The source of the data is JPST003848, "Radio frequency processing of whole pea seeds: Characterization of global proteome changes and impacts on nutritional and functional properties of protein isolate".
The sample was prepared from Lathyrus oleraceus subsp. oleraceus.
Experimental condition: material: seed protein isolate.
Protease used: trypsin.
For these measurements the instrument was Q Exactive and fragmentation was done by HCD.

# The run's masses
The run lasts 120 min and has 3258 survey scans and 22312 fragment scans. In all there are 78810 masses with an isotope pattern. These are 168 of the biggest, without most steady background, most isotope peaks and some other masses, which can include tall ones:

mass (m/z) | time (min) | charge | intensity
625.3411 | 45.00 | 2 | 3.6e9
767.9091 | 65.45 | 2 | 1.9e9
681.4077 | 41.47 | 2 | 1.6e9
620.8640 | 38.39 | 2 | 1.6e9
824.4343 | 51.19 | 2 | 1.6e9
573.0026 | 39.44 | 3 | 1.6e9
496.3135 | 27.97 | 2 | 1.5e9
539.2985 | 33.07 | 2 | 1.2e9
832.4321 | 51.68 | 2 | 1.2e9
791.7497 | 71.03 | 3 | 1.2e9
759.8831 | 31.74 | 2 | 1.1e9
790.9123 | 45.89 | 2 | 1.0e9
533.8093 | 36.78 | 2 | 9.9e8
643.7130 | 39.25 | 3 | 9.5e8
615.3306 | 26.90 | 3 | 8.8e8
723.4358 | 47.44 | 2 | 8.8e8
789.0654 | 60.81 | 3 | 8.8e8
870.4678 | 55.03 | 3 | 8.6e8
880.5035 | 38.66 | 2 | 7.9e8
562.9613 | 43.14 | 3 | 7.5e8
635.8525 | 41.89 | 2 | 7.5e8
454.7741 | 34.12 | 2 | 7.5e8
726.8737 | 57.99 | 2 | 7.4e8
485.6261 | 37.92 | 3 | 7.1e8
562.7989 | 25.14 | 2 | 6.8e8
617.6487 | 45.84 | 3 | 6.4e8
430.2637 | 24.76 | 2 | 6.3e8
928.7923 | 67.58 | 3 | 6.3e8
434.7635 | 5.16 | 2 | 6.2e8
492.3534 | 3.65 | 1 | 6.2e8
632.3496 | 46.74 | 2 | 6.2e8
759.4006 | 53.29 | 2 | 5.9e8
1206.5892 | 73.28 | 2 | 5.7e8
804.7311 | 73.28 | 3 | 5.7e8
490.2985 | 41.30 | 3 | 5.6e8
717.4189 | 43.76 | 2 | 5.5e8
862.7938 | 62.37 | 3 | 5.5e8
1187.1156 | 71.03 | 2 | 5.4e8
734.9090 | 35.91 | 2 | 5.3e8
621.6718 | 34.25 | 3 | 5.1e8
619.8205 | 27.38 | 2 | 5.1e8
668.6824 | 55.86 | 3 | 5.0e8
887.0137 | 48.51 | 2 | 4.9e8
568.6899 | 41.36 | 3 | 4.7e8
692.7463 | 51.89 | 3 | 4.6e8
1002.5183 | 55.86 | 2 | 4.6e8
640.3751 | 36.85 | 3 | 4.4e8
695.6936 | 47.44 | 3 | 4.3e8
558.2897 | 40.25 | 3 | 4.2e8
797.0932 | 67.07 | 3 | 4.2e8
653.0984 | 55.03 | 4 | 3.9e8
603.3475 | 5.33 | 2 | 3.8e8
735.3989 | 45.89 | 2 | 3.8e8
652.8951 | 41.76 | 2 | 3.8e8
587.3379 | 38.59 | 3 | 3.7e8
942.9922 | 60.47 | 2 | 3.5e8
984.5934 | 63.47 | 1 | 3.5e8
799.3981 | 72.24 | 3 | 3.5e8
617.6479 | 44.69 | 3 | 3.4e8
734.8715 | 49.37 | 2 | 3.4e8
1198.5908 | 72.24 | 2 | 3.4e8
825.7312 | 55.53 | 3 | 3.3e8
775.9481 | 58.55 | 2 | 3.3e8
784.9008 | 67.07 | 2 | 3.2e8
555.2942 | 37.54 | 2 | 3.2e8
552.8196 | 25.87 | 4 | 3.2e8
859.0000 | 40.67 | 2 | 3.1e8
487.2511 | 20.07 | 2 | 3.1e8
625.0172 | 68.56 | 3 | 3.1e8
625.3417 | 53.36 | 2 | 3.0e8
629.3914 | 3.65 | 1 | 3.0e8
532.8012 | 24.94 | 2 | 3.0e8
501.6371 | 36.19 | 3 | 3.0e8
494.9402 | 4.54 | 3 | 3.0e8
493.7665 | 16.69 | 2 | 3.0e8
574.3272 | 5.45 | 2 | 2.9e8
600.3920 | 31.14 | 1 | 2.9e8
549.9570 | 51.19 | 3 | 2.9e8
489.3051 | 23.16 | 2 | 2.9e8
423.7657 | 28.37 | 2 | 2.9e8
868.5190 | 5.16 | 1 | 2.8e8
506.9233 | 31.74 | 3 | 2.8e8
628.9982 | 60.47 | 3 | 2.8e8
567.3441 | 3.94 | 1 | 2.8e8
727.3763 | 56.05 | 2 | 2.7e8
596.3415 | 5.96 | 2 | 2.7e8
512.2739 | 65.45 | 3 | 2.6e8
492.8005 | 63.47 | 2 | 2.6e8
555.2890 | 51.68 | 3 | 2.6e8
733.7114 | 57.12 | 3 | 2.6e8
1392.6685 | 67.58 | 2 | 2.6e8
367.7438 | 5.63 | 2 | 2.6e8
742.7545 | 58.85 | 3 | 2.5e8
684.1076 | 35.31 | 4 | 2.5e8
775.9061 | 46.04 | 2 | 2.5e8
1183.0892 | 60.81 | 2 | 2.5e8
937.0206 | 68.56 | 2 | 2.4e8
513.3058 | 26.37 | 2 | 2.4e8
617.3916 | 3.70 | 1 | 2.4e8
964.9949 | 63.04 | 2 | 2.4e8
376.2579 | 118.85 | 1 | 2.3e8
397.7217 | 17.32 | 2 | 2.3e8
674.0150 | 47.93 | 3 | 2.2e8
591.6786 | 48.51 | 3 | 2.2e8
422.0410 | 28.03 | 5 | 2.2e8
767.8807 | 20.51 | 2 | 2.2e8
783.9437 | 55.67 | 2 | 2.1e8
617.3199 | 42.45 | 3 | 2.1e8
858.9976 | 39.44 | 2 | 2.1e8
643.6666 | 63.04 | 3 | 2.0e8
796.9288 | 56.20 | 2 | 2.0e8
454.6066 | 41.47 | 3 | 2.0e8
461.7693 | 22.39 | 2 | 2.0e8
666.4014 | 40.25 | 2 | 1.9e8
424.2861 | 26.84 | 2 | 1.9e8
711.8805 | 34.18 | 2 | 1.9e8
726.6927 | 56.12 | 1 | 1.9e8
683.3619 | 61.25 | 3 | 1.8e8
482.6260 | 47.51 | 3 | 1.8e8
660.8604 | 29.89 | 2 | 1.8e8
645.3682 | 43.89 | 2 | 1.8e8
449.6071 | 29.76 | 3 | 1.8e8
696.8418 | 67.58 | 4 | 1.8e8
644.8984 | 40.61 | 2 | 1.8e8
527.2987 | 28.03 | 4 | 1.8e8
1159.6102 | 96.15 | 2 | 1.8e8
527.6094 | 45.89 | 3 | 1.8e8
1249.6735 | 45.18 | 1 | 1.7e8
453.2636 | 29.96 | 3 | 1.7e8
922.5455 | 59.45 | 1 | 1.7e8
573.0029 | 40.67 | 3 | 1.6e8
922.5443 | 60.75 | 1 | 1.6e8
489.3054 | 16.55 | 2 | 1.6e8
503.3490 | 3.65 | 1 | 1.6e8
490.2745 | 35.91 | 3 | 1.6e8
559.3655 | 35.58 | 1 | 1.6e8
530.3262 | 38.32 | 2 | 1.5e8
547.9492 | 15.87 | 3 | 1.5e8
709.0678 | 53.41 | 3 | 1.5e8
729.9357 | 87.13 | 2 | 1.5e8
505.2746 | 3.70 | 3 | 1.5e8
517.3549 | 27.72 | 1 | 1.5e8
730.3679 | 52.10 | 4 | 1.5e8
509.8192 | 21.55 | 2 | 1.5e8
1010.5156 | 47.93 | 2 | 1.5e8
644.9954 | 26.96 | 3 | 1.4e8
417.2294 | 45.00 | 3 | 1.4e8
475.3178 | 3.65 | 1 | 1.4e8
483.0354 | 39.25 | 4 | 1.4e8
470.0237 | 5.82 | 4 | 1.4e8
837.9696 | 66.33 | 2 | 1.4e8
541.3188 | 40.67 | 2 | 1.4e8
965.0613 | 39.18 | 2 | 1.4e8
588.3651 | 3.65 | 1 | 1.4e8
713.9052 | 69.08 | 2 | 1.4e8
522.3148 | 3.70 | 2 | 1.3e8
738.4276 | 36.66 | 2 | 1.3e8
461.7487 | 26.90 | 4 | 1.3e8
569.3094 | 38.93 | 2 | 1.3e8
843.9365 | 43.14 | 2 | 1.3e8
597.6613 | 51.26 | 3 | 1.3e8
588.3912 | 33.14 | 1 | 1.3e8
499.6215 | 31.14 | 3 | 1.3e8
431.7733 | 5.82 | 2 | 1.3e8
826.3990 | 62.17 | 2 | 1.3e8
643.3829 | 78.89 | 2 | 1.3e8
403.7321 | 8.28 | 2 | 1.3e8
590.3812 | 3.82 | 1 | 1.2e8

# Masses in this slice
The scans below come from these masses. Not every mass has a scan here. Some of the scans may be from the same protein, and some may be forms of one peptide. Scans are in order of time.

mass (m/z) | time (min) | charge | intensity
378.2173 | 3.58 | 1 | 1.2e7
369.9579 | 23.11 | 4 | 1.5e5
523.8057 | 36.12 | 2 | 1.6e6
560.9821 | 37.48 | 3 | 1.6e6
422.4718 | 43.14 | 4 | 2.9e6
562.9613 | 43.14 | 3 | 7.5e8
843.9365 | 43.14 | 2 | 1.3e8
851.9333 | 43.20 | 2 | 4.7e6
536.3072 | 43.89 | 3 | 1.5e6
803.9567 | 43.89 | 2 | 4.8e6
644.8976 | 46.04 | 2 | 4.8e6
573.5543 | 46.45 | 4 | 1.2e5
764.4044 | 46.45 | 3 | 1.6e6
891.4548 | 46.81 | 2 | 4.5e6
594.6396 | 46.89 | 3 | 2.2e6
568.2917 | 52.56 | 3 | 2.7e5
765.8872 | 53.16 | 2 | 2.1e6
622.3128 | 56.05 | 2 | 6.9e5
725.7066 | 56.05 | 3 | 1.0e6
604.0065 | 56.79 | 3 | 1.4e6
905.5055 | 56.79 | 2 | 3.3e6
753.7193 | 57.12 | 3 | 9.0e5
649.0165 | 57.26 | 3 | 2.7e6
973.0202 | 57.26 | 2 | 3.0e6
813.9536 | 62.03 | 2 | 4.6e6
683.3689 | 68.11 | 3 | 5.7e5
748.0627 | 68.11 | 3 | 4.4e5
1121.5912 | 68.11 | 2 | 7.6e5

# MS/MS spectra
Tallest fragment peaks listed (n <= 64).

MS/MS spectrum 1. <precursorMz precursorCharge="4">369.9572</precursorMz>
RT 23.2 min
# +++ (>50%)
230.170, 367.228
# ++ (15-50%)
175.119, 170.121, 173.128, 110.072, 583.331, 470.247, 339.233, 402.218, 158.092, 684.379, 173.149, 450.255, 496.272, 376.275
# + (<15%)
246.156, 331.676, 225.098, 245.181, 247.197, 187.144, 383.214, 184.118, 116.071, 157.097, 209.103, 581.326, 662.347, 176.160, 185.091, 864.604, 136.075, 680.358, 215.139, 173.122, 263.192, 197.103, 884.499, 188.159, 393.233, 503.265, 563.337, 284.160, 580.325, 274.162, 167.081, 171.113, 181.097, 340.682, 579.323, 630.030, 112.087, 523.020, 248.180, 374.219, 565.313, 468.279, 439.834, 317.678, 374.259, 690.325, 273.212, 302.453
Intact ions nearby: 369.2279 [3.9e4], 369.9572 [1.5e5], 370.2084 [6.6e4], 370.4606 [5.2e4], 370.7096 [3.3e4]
Peak identities: imm. H = 110.072, imm. R-NH3 = 112.087, y1-NH3 = 158.092, y1 = 175.119, b1^2+ = 184.118, whole tag = 230.170, y2 = 246.156, b4-H2O^2+ = 331.676, a1 = 339.233, b4^2+ = 340.682, b1 = 367.228, y3 = 383.214, a2 = 468.279, y4 = 470.247, b2 = 496.272, y5 = 583.331, b4-H2O = 662.347, b4 = 680.358, y6 = 684.379, y8 = 884.499
Peptide matches:
  [+229.1629]-HEPSITLSHAR: 0.99
Protein: 22.7 kDa class IV heat shock protein (HSP22.7, P19244)

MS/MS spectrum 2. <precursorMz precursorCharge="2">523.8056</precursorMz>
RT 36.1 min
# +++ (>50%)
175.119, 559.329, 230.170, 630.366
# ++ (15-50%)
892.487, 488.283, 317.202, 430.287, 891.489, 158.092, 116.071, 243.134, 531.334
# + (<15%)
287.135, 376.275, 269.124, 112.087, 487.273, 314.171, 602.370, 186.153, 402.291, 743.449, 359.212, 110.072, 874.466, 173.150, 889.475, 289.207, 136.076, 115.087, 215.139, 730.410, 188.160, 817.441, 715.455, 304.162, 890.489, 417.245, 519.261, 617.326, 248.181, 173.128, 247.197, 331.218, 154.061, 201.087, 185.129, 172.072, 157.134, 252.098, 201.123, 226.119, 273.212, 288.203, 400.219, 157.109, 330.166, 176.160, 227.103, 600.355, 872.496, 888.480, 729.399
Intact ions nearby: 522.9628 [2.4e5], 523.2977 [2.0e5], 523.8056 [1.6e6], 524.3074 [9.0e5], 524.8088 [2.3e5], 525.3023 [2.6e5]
Peak identities: imm. R-NH3 = 112.087, y1-H2O = 157.109, int. AI-CO = 157.134, y1-NH3 = 158.092, y1 = 175.119, int. AI = 185.129, int. EA = 201.087, int. LE-CO = 215.139, whole tag = 230.170, int. LE = 243.134, y2-NH3 = 287.135, a1 = 289.207, y2 = 304.162, int. LEA = 314.171, b1 = 317.202, y3-NH3 = 400.219, a2 = 402.291, y3 = 417.245, b2 = 430.287, y4 = 488.283, a3 = 531.334, b3 = 559.329, a4 = 602.370, y5 = 617.326, b4 = 630.366, a5 = 715.455, y6 = 730.410, b5 = 743.449, b6 = 872.496
Peptide matches:
  [+229.1629]-SLEAIER: 0.99
Protein: Major facilitator superfamily (MFS) profile domain-containing protein (KIW84_012097, A0A9D5BGL9)

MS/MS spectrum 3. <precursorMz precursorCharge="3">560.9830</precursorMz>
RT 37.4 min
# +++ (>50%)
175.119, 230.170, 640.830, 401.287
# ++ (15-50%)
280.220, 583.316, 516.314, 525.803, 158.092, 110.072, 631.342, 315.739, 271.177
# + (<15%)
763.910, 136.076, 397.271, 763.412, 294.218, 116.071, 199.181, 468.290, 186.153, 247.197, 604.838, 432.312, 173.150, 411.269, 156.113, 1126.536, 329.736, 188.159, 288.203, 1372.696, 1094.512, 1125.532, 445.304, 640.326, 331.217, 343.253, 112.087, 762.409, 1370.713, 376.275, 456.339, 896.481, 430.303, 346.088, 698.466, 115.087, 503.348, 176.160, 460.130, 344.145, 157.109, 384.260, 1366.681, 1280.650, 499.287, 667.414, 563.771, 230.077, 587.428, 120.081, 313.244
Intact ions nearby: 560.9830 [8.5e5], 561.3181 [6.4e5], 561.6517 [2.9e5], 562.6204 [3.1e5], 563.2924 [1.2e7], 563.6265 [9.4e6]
Peak identities: imm. R-NH3 = 112.087, imm. Y = 136.076, y1-H2O = 157.109, y1-NH3 = 158.092, y1 = 175.119, int. ND = 230.077, whole tag = 230.170, y2-NH3 = 271.177, y2 = 288.203, b1^2+ = 294.218, b2^2+ = 329.736, int. DDL = 344.145, int. DDD = 346.088, y3-NH3 = 384.260, y3 = 401.287, b3^2+ = 411.269, int. NDDD = 460.130, b4^2+ = 468.290, y4-NH3 = 499.287, y4 = 516.314, b5^2+ = 525.803, b6^2+ = 583.316, b1 = 587.428, y5 = 631.342, b7^2+ = 640.830, y9 = 1094.512, b7 = 1280.650
Peptide matches:
  [+229.1629]-K[+229.1629]AYNDDDLIR: 0.99
Protein: Annexin (KIW84_022274, A0A9D4YC37)

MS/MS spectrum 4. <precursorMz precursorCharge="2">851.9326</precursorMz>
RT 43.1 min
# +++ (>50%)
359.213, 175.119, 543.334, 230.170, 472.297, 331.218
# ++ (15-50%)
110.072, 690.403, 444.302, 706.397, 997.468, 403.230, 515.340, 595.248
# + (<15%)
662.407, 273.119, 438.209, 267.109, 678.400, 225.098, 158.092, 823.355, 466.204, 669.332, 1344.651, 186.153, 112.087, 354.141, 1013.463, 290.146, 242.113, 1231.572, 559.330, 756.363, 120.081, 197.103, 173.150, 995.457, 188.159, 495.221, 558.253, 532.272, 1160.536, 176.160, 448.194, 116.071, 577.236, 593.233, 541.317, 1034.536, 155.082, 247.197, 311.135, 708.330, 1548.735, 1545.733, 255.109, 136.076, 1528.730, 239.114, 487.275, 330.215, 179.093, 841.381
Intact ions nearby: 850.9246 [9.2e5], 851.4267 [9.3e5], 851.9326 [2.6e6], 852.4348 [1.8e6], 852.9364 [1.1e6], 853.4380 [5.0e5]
Peak identities: imm. H = 110.072, imm. R-NH3 = 112.087, imm. F = 120.081, y1-NH3 = 158.092, y1 = 175.119, int. SH-CO = 197.103, int. SH = 225.098, whole tag = 230.170, int. HE-CO = 239.114, int. HE = 267.109, y2-NH3 = 273.119, y2 = 290.146, a1 = 331.218, int. SHE = 354.141, b1 = 359.213, y3 = 403.230, a2 = 444.302, b2 = 472.297, int. HEID = 495.221, a3 = 515.340, y4 = 532.272, b3 = 543.334, a4 = 662.407, y5 = 669.332, b4 = 690.403, y6 = 756.363, y9-H2O = 995.457, y9 = 1013.463, b8 = 1034.536, y10 = 1160.536, y11 = 1231.572, y12 = 1344.651
Peptide matches:
  [+229.1629]-ELAFP[+15.9949]GSSHEIDR: 0.70
  another sequence or form: 0.30
Protein: Vicilin 47k (vc-2, D3VNE2), if the peptide is right

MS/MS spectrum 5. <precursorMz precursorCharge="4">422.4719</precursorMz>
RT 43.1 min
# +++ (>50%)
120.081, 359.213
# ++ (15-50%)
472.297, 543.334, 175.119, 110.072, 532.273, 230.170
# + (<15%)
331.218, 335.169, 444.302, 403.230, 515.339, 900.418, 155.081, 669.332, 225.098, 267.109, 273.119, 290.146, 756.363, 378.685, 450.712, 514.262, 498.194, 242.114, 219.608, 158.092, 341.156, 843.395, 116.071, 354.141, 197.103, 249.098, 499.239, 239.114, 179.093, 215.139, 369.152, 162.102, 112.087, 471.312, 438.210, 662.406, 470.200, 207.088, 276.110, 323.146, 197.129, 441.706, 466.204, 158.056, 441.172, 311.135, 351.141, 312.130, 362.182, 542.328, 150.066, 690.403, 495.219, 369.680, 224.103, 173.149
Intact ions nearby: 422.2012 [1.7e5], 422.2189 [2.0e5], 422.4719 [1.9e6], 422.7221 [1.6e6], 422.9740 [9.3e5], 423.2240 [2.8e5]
Peak identities: imm. H = 110.072, imm. R-NH3 = 112.087, imm. F = 120.081, int. PG = 155.081, y1-NH3 = 158.092, y1 = 175.119, int. SH-CO = 197.103, int. SH-H2O = 207.088, int. PGS-H2O = 224.103, int. SH = 225.098, whole tag = 230.170, int. HE-CO = 239.114, int. PGS = 242.114, int. HE-H2O = 249.098, int. HE = 267.109, y2-NH3 = 273.119, y2 = 290.146, int. SSH = 312.130, a1 = 331.218, y5^2+ = 335.169, int. SHE = 354.141, b1 = 359.213, int. GSSH = 369.152, y6-H2O^2+ = 369.680, y6^2+ = 378.685, y3 = 403.230, int. SSHE = 441.172, y8-H2O^2+ = 441.706, a2 = 444.302, y8^2+ = 450.712, int. PGSSH = 466.204, b2 = 472.297, int. HEID = 495.219, y9^2+ = 499.239, y4-H2O = 514.262, a3 = 515.339, y4 = 532.273, b3 = 543.334, a4 = 662.406, y5 = 669.332, b4 = 690.403, y6 = 756.363, y7 = 843.395, y8 = 900.418
Peptide matches:
  [+229.1629]-ELAFPGSSHEIDR: 0.99
Protein: Vicilin 47k (vc-2, D3VNE2)

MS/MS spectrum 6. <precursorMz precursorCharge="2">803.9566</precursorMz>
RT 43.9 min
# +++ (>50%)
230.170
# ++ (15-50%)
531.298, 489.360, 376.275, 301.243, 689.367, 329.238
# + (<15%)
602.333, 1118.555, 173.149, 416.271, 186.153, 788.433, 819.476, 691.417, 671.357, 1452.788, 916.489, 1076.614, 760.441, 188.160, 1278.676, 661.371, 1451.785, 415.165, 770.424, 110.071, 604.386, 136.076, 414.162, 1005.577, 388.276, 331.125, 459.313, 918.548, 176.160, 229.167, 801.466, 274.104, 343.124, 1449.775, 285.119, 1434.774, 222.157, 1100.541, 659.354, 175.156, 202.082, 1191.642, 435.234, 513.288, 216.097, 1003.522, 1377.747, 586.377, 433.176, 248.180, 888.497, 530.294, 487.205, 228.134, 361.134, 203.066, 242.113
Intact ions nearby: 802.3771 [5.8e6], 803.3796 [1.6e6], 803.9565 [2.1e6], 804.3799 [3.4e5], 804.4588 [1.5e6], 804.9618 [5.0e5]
Peak identities: int. SD = 203.066, int. QS = 216.097, int. VQ = 228.134, whole tag = 230.170, int. SDA = 274.104, a1 = 301.243, b1 = 329.238, int. QSD = 331.125, int. SDAS = 361.134, y1 = 376.275, a2 = 388.276, b2 = 416.271, y2 = 489.360, b3-H2O = 513.288, y8-NH3^2+ = 530.294, b3 = 531.298, y3-H2O = 586.377, b4 = 602.333, y3 = 604.386, a5 = 661.371, b5-H2O = 671.357, b5 = 689.367, y4 = 691.417, a6 = 760.441, b6-H2O = 770.424, b6 = 788.433, y5-H2O = 801.466, y5 = 819.476, a7 = 888.497, b7 = 916.489, y6 = 918.548, b8 = 1003.522, y7 = 1005.577, y8 = 1076.614, b9-H2O = 1100.541, b9 = 1118.555, y9 = 1191.642, y10 = 1278.676
Peptide matches:
  [+229.1629]-VSDASVQSDLK[+229.1629]: 0.99
Protein: Mediator of RNA polymerase II transcription subunit 37c (KIW84_035583, A0A9D4Y742)

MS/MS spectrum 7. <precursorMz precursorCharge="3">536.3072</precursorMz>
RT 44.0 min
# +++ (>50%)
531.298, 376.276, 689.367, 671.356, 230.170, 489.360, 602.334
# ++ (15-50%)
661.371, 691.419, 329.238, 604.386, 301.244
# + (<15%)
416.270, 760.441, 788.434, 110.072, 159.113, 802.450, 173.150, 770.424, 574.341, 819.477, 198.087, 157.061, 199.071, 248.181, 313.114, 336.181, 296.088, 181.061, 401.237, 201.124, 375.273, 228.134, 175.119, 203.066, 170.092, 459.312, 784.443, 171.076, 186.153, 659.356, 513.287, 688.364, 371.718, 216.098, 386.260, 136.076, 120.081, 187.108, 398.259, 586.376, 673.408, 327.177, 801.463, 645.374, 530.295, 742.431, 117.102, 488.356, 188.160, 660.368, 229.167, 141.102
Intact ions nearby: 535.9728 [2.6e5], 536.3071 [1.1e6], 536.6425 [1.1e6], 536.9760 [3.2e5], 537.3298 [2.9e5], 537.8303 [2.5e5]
Same neutral mass as scan 6, in a different charge state and at about the same time. Recurring here: that scan's b4, b5, b6, y1, y2, y3, y4 and y5.
Peak identities: int. SV-CO = 159.113, int. SV = 187.108, int. QS-H2O = 198.087, int. SD = 203.066, int. QS = 216.098, int. VQ = 228.134, whole tag = 230.170, a1 = 301.244, b1 = 329.238, y1 = 376.276, b2-H2O = 398.259, y5-H2O^2+ = 401.237, b2 = 416.270, y2 = 489.360, b3-H2O = 513.287, b3 = 531.298, a4 = 574.341, y3-H2O = 586.376, b4 = 602.334, y3 = 604.386, a5 = 661.371, b5-H2O = 671.356, y4-H2O = 673.408, b5 = 689.367, y4 = 691.419, a6 = 760.441, b6-H2O = 770.424, b6 = 788.434, y5-H2O = 801.463, y5-NH3 = 802.450, y5 = 819.477
Peptide matches:
  [+229.1629]-VSDASVQSDLK[+229.1629]: 0.99
Protein: Mediator of RNA polymerase II transcription subunit 37c (KIW84_035583, A0A9D4Y742)

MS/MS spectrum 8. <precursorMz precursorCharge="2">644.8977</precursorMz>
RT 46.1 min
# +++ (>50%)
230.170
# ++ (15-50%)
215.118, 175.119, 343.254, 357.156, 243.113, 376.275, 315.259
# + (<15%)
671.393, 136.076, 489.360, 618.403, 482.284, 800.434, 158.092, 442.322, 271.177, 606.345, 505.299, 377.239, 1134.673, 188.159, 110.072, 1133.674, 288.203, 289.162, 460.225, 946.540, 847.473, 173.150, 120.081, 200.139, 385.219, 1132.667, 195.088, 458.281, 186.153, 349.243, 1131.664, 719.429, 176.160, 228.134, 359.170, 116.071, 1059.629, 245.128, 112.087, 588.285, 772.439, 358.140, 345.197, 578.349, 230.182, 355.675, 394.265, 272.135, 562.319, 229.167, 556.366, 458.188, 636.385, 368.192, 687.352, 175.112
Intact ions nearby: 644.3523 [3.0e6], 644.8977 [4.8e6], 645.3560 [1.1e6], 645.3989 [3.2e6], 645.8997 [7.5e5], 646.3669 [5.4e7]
Peak identities: whole tag = 230.170, a1 = 315.259, b1 = 343.254, y1 = 376.275, b2 = 442.322, int. VNDE = 458.188, y2 = 489.360, b3 = 556.366, y3 = 618.403, p-NH3^2+ = 636.385, b4 = 671.393, a5 = 772.439, b5 = 800.434, y5 = 847.473, y6 = 946.540
Peptide matches:
  [+229.1629]-IVNDELK[+229.1629]: 0.99
Protein: 22.7 kDa class IV heat shock protein (HSP22.7, P19244)

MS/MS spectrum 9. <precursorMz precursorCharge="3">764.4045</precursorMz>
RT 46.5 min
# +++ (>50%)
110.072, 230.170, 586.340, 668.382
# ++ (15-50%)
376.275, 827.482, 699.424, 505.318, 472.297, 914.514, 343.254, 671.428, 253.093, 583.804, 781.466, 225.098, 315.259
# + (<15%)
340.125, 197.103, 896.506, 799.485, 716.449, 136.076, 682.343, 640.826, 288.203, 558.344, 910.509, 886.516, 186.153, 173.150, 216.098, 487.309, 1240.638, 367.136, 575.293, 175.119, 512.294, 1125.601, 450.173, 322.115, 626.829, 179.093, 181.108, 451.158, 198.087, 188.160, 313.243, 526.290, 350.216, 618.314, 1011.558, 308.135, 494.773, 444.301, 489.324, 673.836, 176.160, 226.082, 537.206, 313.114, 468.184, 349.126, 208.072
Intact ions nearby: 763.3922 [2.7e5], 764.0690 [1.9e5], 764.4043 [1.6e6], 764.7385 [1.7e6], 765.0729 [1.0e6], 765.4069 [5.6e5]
Peak identities: imm. H = 110.072, imm. Y = 136.076, int. SH-CO = 197.103, int. QS-H2O = 198.087, int. QS = 216.098, int. SH = 225.098, whole tag = 230.170, int. HD = 253.093, a1 = 315.259, int. SHD-H2O = 322.115, int. SHD = 340.125, b1 = 343.254, int. HDN = 367.136, y1 = 376.275, a2 = 444.301, int. QSHD = 468.184, b2 = 472.297, y2-H2O = 487.309, y2 = 505.318, b7^2+ = 526.290, a3 = 558.344, b8-NH3^2+ = 575.293, b8^2+ = 583.804, b3 = 586.340, b9^2+ = 640.826, y3 = 668.382, a4 = 671.428, b10-H2O^2+ = 682.343, b4 = 699.424, y4 = 781.466, a5 = 799.485, b5 = 827.482, a6 = 886.516, b6-H2O = 896.506, y5 = 910.509, b6 = 914.514, y6 = 1011.558, y7 = 1125.601
Peptide matches:
  [+229.1629]-IENLQSHDNTEIYEK[+229.1629]: 0.99
Protein: Importin subunit alpha (KIW84_064111, A0A9D5A8N7)

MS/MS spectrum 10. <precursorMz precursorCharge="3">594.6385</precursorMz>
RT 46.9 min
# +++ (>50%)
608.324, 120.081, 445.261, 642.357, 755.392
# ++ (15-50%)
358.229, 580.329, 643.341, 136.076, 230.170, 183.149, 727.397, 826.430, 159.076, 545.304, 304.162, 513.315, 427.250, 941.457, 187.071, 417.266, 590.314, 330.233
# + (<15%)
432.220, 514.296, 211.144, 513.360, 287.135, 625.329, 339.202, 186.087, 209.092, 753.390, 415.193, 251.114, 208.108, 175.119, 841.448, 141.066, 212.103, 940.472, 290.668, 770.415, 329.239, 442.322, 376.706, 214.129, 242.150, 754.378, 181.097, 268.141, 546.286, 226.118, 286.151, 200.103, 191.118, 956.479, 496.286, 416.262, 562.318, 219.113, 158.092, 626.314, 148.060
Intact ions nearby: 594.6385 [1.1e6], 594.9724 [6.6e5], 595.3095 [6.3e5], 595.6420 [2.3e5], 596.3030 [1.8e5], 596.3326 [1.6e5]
Peak identities: imm. F = 120.081, imm. Y = 136.076, y1 = 148.060, int. AN[+0.9840]-CO = 159.076, int. PL-CO = 183.149, int. AN[+0.9840] = 187.071, int. FA-CO = 191.118, int. AQ = 200.103, int. PL = 211.144, int. FA = 219.113, int. QP = 226.118, whole tag = 230.170, int. LQ = 242.150, y2-H2O = 286.151, y2-NH3 = 287.135, y2 = 304.162, a1 = 330.233, int. QPL = 339.202, b1 = 358.229, y6-H2O^2+ = 376.706, y3-NH3 = 415.193, a2 = 417.266, b2-H2O = 427.250, y3 = 432.220, b2 = 445.261, y4 = 545.304, a3 = 580.329, b3-H2O = 590.314, b3 = 608.324, y5-NH3 = 625.329, y5 = 642.357, a4 = 727.397, y6-NH3 = 753.390, b4 = 755.392, y6 = 770.415, b5 = 826.430, y7 = 841.448, b6 = 941.457, y8 = 956.479
Peptide matches:
  [+229.1629]-QSYFAN[+0.9840]AQPLQRE: 0.98
Protein: Vicilin 47k (vc-2, D3VNE2)

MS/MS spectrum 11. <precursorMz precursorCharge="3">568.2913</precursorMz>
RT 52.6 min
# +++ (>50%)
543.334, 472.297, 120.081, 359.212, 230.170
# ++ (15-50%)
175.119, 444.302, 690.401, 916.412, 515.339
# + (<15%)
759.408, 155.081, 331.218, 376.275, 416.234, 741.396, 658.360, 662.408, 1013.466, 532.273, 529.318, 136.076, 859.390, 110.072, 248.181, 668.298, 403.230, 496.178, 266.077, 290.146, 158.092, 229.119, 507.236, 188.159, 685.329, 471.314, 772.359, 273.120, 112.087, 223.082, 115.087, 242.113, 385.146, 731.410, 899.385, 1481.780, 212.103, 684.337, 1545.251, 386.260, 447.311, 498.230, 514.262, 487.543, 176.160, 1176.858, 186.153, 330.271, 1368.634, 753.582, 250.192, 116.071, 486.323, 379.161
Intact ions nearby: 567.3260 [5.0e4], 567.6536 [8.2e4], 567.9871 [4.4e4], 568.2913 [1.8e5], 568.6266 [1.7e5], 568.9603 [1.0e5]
Against scan 5, this peptide measures about 15.99 Da heavier. Shared peaks include scan 5's b1, b2, b3, b4, y1, y2, y3 and y4. Moved by the same mass, divided by the ion's charge: that scan's y5 to 685.329, y6 to 772.359, y7 to 859.390, y8 to 916.412, y9^2+ to 507.236.
Peak identities: imm. H = 110.072, imm. R-NH3 = 112.087, imm. F = 120.081, int. PG = 155.081, y1-NH3 = 158.092, y1 = 175.119, int. ID = 229.119, whole tag = 230.170, int. PGS = 242.113, y2-NH3 = 273.120, y2 = 290.146, a1 = 331.218, b1 = 359.212, int. GSSH[+15.9949] = 385.146, y3 = 403.230, a2 = 444.302, b2 = 472.297, y9-H2O^2+ = 498.230, y9^2+ = 507.236, y4-H2O = 514.262, a3 = 515.339, y4 = 532.273, b3 = 543.334, a4 = 662.408, y5-NH3 = 668.298, y5 = 685.329, b4 = 690.401, y6 = 772.359, y7 = 859.390, y8-NH3 = 899.385, y8 = 916.412, y9 = 1013.466
Peptide matches:
  [+229.1629]-ELAFPGSSH[+15.9949]EIDR: 0.90
Protein: Vicilin 47k (vc-2, D3VNE2)

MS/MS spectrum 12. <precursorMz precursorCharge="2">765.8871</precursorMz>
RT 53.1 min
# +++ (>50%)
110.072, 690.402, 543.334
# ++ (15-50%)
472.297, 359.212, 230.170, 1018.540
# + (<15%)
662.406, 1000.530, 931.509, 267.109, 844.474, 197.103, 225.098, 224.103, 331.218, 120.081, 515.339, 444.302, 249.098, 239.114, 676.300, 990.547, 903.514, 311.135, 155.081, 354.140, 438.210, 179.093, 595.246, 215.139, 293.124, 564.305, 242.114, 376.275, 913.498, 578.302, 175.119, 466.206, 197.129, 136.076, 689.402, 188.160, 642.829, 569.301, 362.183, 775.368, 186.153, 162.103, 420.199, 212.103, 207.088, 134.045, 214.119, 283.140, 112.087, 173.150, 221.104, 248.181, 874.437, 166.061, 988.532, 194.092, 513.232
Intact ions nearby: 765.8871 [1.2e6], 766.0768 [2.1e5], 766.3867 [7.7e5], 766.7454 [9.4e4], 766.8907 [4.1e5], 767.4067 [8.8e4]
Compared with scan 5, this peptide measures about 156.10 Da lighter. Recurring here: scan 5's b1, b2, b3 and b4. Moved by the same mass: scan 5's y2 to 134.045 (y1 here), y5 to 513.232 (y4 here).
Peak identities: imm. H = 110.072, imm. F = 120.081, y1 = 134.045, int. PG = 155.081, int. SH-CO = 197.103, int. SH-H2O = 207.088, int. PGS-H2O = 224.103, int. SH = 225.098, whole tag = 230.170, int. HE-CO = 239.114, int. PGS = 242.114, int. HE-H2O = 249.098, int. HE = 267.109, a1 = 331.218, int. SHE = 354.140, b1 = 359.212, a2 = 444.302, int. PGSSH = 466.206, b2 = 472.297, y4 = 513.232, a3 = 515.339, b3 = 543.334, b9-H2O^2+ = 569.301, b9^2+ = 578.302, int. PGSSHE = 595.246, b10^2+ = 642.829, a4 = 662.406, b4 = 690.402, b6 = 844.474, a7 = 903.514, b7-H2O = 913.498, b7 = 931.509, a8 = 990.547, b8-H2O = 1000.530, b8 = 1018.540
Peptide matches:
  [+229.1629]-ELAFPGSSHEID: 0.99
Protein: Vicilin 47k (vc-2, D3VNE2)

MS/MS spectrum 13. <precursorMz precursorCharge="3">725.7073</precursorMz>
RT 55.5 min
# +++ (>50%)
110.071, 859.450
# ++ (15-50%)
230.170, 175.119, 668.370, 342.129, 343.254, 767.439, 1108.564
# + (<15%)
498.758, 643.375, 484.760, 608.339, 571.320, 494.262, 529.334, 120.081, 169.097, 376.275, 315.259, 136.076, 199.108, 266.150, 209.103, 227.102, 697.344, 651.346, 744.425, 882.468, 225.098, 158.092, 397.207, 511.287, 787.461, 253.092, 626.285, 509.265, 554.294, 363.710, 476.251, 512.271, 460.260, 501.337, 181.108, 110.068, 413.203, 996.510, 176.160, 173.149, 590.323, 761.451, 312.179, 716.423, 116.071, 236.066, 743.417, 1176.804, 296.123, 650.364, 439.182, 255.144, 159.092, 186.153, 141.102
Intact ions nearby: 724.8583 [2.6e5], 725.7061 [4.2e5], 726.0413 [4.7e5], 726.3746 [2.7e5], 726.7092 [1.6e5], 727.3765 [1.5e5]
Peak identities: imm. H = 110.071, int. AP-CO = 141.102, y1-NH3 = 158.092, imm. W = 159.092, int. AP = 169.097, y1 = 175.119, int. HA-CO = 181.108, int. PE-CO = 199.108, int. HA = 209.103, int. DH-CO = 225.098, int. PE = 227.102, whole tag = 230.170, int. DH = 253.092, int. PPA = 266.150, a1 = 315.259, int. PED = 342.129, b1 = 343.254, int. PALD = 397.207, int. PPALD = 494.262, b6^2+ = 498.758, a2 = 501.337, b2 = 529.334, y5-NH3 = 554.294, y5 = 571.320, b3 = 643.375, y6-H2O = 650.364, y6-NH3 = 651.346, y6 = 668.370, b4 = 744.425, y7 = 767.439, b5 = 859.450, y8 = 882.468, b6 = 996.510, y10 = 1108.564
Peptide matches:
  [+229.1629]-LWNTDHAPEDVPPALDR: 0.99
Protein: NADPH-dependent aldo-keto reductase (KIW84_043343, A0A9D4XF56)

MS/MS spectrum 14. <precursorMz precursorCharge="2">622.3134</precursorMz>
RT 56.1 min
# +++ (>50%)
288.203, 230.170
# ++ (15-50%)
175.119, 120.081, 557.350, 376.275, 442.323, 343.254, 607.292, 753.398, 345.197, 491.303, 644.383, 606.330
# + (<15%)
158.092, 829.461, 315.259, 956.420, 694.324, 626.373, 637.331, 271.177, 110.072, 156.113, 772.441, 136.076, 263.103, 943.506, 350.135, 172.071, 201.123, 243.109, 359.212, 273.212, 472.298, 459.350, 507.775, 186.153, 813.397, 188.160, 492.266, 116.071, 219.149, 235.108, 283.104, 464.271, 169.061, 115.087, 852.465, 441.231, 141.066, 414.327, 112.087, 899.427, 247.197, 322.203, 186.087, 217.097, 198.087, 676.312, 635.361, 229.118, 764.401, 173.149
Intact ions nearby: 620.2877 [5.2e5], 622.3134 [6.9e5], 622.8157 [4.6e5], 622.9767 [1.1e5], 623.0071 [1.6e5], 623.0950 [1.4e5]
Peak identities: imm. R-NH3 = 112.087, imm. F = 120.081, y1-NH3 = 158.092, y1 = 175.119, whole tag = 230.170, y2-NH3 = 271.177, y2 = 288.203, b1 = 345.197, int. FDS = 350.135, a2 = 464.271, b2 = 492.266, b3 = 607.292, y5 = 637.331, b4-H2O = 676.312, b4 = 694.324, y7 = 899.427, b6 = 956.420
Peptide matches:
  [+229.1629]-DFDSFDLR: 0.99
Protein: Dual specificity protein phosphatase 4 (KIW84_064721, A0A9D5ABG6)

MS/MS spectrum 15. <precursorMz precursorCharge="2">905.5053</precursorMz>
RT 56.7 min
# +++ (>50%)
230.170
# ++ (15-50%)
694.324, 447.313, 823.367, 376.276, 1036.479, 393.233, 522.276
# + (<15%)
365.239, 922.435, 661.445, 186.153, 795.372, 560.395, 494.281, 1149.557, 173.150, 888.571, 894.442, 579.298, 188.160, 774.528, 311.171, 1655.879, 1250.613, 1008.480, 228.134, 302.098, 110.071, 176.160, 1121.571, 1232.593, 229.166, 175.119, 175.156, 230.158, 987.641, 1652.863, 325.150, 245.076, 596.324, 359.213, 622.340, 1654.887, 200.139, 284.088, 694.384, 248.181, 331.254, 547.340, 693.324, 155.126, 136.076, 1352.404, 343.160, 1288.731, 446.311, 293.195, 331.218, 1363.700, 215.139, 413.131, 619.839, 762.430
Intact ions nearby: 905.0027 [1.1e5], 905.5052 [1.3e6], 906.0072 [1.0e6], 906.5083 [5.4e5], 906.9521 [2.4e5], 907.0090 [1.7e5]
Peak identities: imm. Y = 136.076, int. NL-CO = 200.139, int. LT = 215.139, int. NL = 228.134, whole tag = 230.170, int. DE = 245.076, int. EGD-H2O = 284.088, int. EGD = 302.098, int. EVN-H2O = 325.150, int. EVN = 343.160, a1 = 365.239, y1 = 376.276, b1 = 393.233, y2 = 447.313, a2 = 494.281, b2 = 522.276, y3 = 560.395, b3 = 579.298, y4 = 661.445, b4 = 694.324, y5 = 774.528, a5 = 795.372, b5 = 823.367, y6 = 888.571, a6 = 894.442, b6 = 922.435, y7 = 987.641, a7 = 1008.480, b7 = 1036.479, a8 = 1121.571, b8 = 1149.557, b9-H2O = 1232.593, b9 = 1250.613, y10 = 1288.731, b10 = 1363.700
Peptide matches:
  [+229.1629]-YEGDEVNLTIAK[+229.1629]: 0.99
Protein: Annexin (KIW84_022274, A0A9D4YC37)

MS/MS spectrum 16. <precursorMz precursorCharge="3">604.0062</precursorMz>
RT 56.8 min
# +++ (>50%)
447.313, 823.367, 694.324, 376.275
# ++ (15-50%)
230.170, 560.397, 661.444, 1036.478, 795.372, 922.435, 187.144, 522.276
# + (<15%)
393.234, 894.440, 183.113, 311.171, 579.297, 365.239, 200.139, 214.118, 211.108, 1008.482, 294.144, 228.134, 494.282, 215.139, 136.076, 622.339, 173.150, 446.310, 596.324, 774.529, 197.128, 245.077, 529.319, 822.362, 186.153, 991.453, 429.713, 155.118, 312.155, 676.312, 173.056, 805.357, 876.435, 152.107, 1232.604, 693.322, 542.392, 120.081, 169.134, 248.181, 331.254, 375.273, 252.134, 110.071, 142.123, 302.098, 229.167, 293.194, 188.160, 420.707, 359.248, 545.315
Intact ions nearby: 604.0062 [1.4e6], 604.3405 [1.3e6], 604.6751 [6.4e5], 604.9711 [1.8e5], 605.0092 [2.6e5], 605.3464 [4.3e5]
Same neutral mass as scan 15, in a different charge state and at about the same time. Recurring here: that scan's b5, b6, b7, y1, y2, y3, y4 and y5.
Peak identities: imm. Y = 136.076, int. GD = 173.056, int. LT-CO = 187.144, int. LT-H2O = 197.128, int. NL-CO = 200.139, int. VN = 214.118, int. LT = 215.139, int. NL = 228.134, whole tag = 230.170, int. DE = 245.077, int. EGD = 302.098, y1-NH3 = 359.248, a1 = 365.239, y1 = 376.275, b1 = 393.234, y2 = 447.313, a2 = 494.282, b2 = 522.276, y3 = 560.397, b3 = 579.297, y4 = 661.444, b4-H2O = 676.312, b4 = 694.324, y5 = 774.529, a5 = 795.372, b5-H2O = 805.357, b5 = 823.367, a6 = 894.440, b6 = 922.435, a7 = 1008.482, b7 = 1036.478, b9-H2O = 1232.604
Peptide matches:
  [+229.1629]-YEGDEVNLTIAK[+229.1629]: 0.99
Protein: Annexin (KIW84_022274, A0A9D4YC37)

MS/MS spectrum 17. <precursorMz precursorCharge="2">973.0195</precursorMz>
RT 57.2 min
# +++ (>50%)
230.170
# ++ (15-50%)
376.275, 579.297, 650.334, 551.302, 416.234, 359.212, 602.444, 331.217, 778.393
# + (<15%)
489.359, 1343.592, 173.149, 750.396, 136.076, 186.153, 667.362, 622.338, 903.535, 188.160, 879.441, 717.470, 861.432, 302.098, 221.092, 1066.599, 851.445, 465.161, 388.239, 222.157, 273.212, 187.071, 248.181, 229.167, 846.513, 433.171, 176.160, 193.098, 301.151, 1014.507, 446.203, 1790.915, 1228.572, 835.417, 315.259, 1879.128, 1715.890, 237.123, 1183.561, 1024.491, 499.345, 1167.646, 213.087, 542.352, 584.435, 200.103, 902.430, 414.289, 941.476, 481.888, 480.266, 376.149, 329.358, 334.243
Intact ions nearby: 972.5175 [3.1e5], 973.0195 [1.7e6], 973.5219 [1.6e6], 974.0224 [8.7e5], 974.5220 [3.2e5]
Peak identities: imm. Y = 136.076, int. GE = 187.071, int. GY-CO = 193.098, int. AQ = 200.103, int. GY = 221.092, whole tag = 230.170, int. AQT = 301.151, int. GED = 302.098, a1 = 331.217, b1 = 359.212, y1 = 376.275, a2 = 388.239, b2 = 416.234, int. YGED = 465.161, y2 = 489.359, a3 = 551.302, b3 = 579.297, y3-H2O = 584.435, y3 = 602.444, a4 = 622.338, b4 = 650.334, y4 = 717.470, a5 = 750.396, b5 = 778.393, y5 = 846.513, a6 = 851.445, b6-H2O = 861.432, b6 = 879.441, y6 = 903.535, b7-H2O = 1024.491, y7 = 1066.599, y8 = 1167.646, b9 = 1228.572, b10 = 1343.592
Peptide matches:
  [+229.1629]-EGYAQTYGEDLLK[+229.1629]: 0.99
Protein: Annexin (KIW84_022274, A0A9D4YC37)

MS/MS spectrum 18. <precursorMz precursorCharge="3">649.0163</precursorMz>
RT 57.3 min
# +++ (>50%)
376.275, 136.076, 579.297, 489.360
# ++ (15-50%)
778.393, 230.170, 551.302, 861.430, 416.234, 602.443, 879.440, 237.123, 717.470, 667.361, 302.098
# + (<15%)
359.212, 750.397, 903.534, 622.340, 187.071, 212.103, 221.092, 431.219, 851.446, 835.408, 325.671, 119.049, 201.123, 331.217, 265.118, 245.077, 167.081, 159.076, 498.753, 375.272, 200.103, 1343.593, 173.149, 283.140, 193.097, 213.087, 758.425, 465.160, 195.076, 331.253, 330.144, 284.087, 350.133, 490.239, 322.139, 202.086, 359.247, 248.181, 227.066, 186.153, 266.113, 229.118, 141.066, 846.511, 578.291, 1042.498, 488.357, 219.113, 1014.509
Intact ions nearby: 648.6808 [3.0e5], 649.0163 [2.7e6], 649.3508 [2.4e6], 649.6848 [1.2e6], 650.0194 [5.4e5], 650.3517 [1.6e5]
Same neutral mass as scan 17, at another charge and at about the same time. Shared peaks include scan 17's b6, b10, y1, y2, y3, y4, y5 and y6.
Peak identities: imm. Y = 136.076, int. GE-CO = 159.076, int. GE = 187.071, int. GY-CO = 193.097, int. AQ = 200.103, int. DL-CO = 201.123, int. GY = 221.092, int. ED-H2O = 227.066, int. DL = 229.118, whole tag = 230.170, int. TY-CO = 237.123, int. ED = 245.077, int. TY = 265.118, int. GED-H2O = 284.087, int. GED = 302.098, int. TYG = 322.139, a1 = 331.217, int. YGE = 350.133, b1 = 359.212, y1-NH3 = 359.247, y1 = 376.275, b2 = 416.234, int. YGED = 465.160, y2 = 489.360, a3 = 551.302, b3 = 579.297, y3 = 602.443, y4 = 717.470, a5 = 750.397, b5 = 778.393, y5 = 846.511, a6 = 851.446, b6-H2O = 861.430, b6 = 879.440, y6 = 903.534, a7 = 1014.509, b7 = 1042.498, b10 = 1343.593
Peptide matches:
  [+229.1629]-EGYAQTYGEDLLK[+229.1629]: 0.99
Protein: Annexin (KIW84_022274, A0A9D4YC37)

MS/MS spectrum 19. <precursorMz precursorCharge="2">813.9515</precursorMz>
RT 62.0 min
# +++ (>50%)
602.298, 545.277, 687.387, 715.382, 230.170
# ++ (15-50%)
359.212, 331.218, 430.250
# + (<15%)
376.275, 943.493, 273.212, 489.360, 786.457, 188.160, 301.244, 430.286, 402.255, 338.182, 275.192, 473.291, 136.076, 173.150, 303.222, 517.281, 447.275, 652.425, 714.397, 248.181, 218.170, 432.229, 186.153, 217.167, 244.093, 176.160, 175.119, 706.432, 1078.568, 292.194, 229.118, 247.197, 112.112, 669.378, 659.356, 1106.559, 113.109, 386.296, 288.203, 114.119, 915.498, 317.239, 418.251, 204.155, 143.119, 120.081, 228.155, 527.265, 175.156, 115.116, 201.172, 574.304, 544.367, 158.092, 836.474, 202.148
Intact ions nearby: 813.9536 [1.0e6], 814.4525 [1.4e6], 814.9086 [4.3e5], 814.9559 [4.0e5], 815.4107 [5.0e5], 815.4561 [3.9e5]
Peak identities: none made
Peptide matches: unknown

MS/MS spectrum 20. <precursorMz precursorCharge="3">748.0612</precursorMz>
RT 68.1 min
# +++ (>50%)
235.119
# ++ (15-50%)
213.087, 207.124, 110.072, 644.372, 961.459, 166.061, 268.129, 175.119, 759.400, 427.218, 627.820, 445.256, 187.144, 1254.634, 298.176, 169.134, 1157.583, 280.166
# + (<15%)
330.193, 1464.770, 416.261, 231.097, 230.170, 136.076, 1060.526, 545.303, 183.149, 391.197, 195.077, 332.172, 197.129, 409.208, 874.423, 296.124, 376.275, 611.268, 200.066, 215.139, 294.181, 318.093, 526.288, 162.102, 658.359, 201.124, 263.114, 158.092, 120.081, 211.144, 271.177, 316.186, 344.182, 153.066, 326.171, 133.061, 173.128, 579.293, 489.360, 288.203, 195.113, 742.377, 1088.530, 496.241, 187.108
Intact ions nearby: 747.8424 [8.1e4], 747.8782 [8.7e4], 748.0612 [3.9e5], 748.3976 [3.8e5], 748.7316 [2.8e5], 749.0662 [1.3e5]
Peak identities: imm. H = 110.072, y1-NH3 = 158.092, int. VP-CO = 169.134, int. TV-CO = 173.128, y1 = 175.119, int. PL-CO = 183.149, int. VS = 187.108, int. TL-CO = 187.144, int. PP = 195.113, int. VP = 197.129, int. TV = 201.124, int. PH-CO = 207.124, int. PL = 211.144, b2-H2O = 213.087, int. TL = 215.139, b2 = 231.097, int. PH = 235.119, y2-NH3 = 271.177, int. TVP-H2O = 280.166, y2 = 288.203, int. PPV = 294.181, int. TVP = 298.176, a3 = 316.186, int. SDD = 318.093, b3-H2O = 326.171, int. PHP = 332.172, b3 = 344.182, y3 = 416.261, b4-H2O = 427.218, int. PHPL = 445.256, int. PPVSD = 496.241, b5-H2O = 526.288, y4 = 545.303, y10^2+ = 579.293, int. PPVSDD = 611.268, y11^2+ = 627.820, y5 = 644.372, y6 = 759.400, y7 = 874.423, y8 = 961.459, y9 = 1060.526, y10 = 1157.583, y11 = 1254.634, y13 = 1464.770
Peptide matches:
  [+42.0106]-STLTVPHPLPPVSDDVEQLR: 0.99
Protein: Annexin (KIW84_022274, A0A9D4YC37)

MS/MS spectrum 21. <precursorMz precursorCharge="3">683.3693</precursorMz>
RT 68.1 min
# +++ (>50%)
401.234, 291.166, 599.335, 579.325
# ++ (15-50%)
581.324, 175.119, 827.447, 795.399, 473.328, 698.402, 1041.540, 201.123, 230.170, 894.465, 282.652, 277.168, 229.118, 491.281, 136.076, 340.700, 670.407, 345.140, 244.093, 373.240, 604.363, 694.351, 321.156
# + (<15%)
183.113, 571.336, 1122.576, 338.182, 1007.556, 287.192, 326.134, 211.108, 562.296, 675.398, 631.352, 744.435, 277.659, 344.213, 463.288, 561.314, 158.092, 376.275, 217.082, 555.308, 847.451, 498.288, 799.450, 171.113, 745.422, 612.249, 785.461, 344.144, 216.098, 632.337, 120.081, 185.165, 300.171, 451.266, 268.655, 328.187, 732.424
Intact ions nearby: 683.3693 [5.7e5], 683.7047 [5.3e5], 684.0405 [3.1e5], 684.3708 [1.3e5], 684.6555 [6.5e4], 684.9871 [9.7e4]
Peak identities: imm. Y = 136.076, y1-NH3 = 158.092, y1 = 175.119, int. TV-H2O = 183.113, int. TV = 201.123, int. VE-H2O = 211.108, int. DQ-CO = 216.098, int. TD = 217.082, int. VE = 229.118, whole tag = 230.170, int. DQ = 244.093, b1 = 287.192, y2-NH3 = 321.156, int. EVD-H2O = 326.134, int. VEV = 328.187, y2 = 338.182, int. EVD = 344.144, int. TDQ = 345.140, a2 = 373.240, b2 = 401.234, y3 = 451.266, b3 = 498.288, y4-H2O = 561.314, y4-NH3 = 562.296, a4 = 571.336, y4 = 579.325, b4-H2O = 581.324, b4 = 599.335, a5 = 670.407, y5 = 694.351, b5 = 698.402, y6 = 795.399, a6 = 799.450, b6 = 827.447, y7 = 894.465, y8 = 1007.556, b8 = 1041.540, y9 = 1122.576
Peptide matches:
  [+229.1629]-GNPTVEVDLVTDQLYR: 0.99
Protein: phosphopyruvate hydratase (KIW84_010695, A0A9D4YKS0)

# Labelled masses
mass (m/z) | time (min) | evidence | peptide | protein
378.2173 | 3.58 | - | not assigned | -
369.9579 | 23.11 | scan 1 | [+229.1629]-HEPSITLSHAR | HSP22.7
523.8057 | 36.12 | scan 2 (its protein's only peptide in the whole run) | [+229.1629]-SLEAIER | Major facilitator superfamily (MFS) profile domain-containing protein (A0A9D5BGL9) (rests on one peptide)
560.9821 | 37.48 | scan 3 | [+229.1629]-K[+229.1629]AYNDDDLIR | Annexin (A0A9D4YC37)
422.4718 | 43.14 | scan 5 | [+229.1629]-ELAFPGSSHEIDR | vc-2
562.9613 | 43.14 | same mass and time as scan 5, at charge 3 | [+229.1629]-ELAFPGSSHEIDR | vc-2
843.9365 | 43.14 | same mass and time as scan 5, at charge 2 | [+229.1629]-ELAFPGSSHEIDR | vc-2
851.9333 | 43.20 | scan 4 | [+229.1629]-ELAFP[+15.9949]GSSHEIDR (uncertain) | vc-2, if the peptide is right
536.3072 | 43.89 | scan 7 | [+229.1629]-VSDASVQSDLK[+229.1629] | Mediator of RNA polymerase II transcription subunit 37c (A0A9D4Y742)
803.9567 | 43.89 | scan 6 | [+229.1629]-VSDASVQSDLK[+229.1629] | Mediator of RNA polymerase II transcription subunit 37c (A0A9D4Y742)
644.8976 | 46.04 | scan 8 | [+229.1629]-IVNDELK[+229.1629] | HSP22.7
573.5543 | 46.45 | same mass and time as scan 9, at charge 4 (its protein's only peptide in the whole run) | [+229.1629]-IENLQSHDNTEIYEK[+229.1629] | Importin subunit alpha (A0A9D5A8N7) (rests on one peptide)
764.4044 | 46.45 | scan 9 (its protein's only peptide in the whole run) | [+229.1629]-IENLQSHDNTEIYEK[+229.1629] | Importin subunit alpha (A0A9D5A8N7) (rests on one peptide)
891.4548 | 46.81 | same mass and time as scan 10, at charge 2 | [+229.1629]-QSYFAN[+0.9840]AQPLQRE | vc-2
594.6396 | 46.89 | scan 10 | [+229.1629]-QSYFAN[+0.9840]AQPLQRE | vc-2
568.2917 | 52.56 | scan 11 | [+229.1629]-ELAFPGSSH[+15.9949]EIDR | vc-2
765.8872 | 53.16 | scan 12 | [+229.1629]-ELAFPGSSHEID | vc-2
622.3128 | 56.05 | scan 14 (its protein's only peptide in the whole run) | [+229.1629]-DFDSFDLR | Dual specificity protein phosphatase 4 (A0A9D5ABG6) (rests on one peptide)
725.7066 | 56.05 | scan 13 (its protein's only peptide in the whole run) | [+229.1629]-LWNTDHAPEDVPPALDR | NADPH-dependent aldo-keto reductase (A0A9D4XF56) (rests on one peptide)
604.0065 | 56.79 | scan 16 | [+229.1629]-YEGDEVNLTIAK[+229.1629] | Annexin (A0A9D4YC37)
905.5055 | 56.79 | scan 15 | [+229.1629]-YEGDEVNLTIAK[+229.1629] | Annexin (A0A9D4YC37)
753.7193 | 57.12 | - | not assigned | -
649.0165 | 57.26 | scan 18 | [+229.1629]-EGYAQTYGEDLLK[+229.1629] | Annexin (A0A9D4YC37)
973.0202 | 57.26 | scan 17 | [+229.1629]-EGYAQTYGEDLLK[+229.1629] | Annexin (A0A9D4YC37)
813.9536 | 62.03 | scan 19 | not assigned | -
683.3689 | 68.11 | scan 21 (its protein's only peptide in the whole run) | [+229.1629]-GNPTVEVDLVTDQLYR | phosphopyruvate hydratase (A0A9D4YKS0) (rests on one peptide)
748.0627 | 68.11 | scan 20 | [+42.0106]-STLTVPHPLPPVSDDVEQLR | Annexin (A0A9D4YC37)
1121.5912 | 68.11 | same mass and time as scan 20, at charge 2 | [+42.0106]-STLTVPHPLPPVSDDVEQLR | Annexin (A0A9D4YC37)

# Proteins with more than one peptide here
- Scans 1 and 8: 2 peptides of 22.7 kDa class IV heat shock protein (HSP22.7, P19244). These scans cover residues 66-76 and 191-197 of its 197 residues.
- Scans 3, 15, 16, 17, 18 and 20: 4 peptides of Annexin (KIW84_022274, A0A9D4YC37). These scans cover residues 2-21, 51-63, 158-169 and 182-191 of its 316 residues.
- Scans 5, 10, 11 and 12: 3 peptides of Vicilin 47k (vc-2, D3VNE2). These scans cover residues 407-419 and 426-438 of its 438 residues. Scan 4 may belong here too.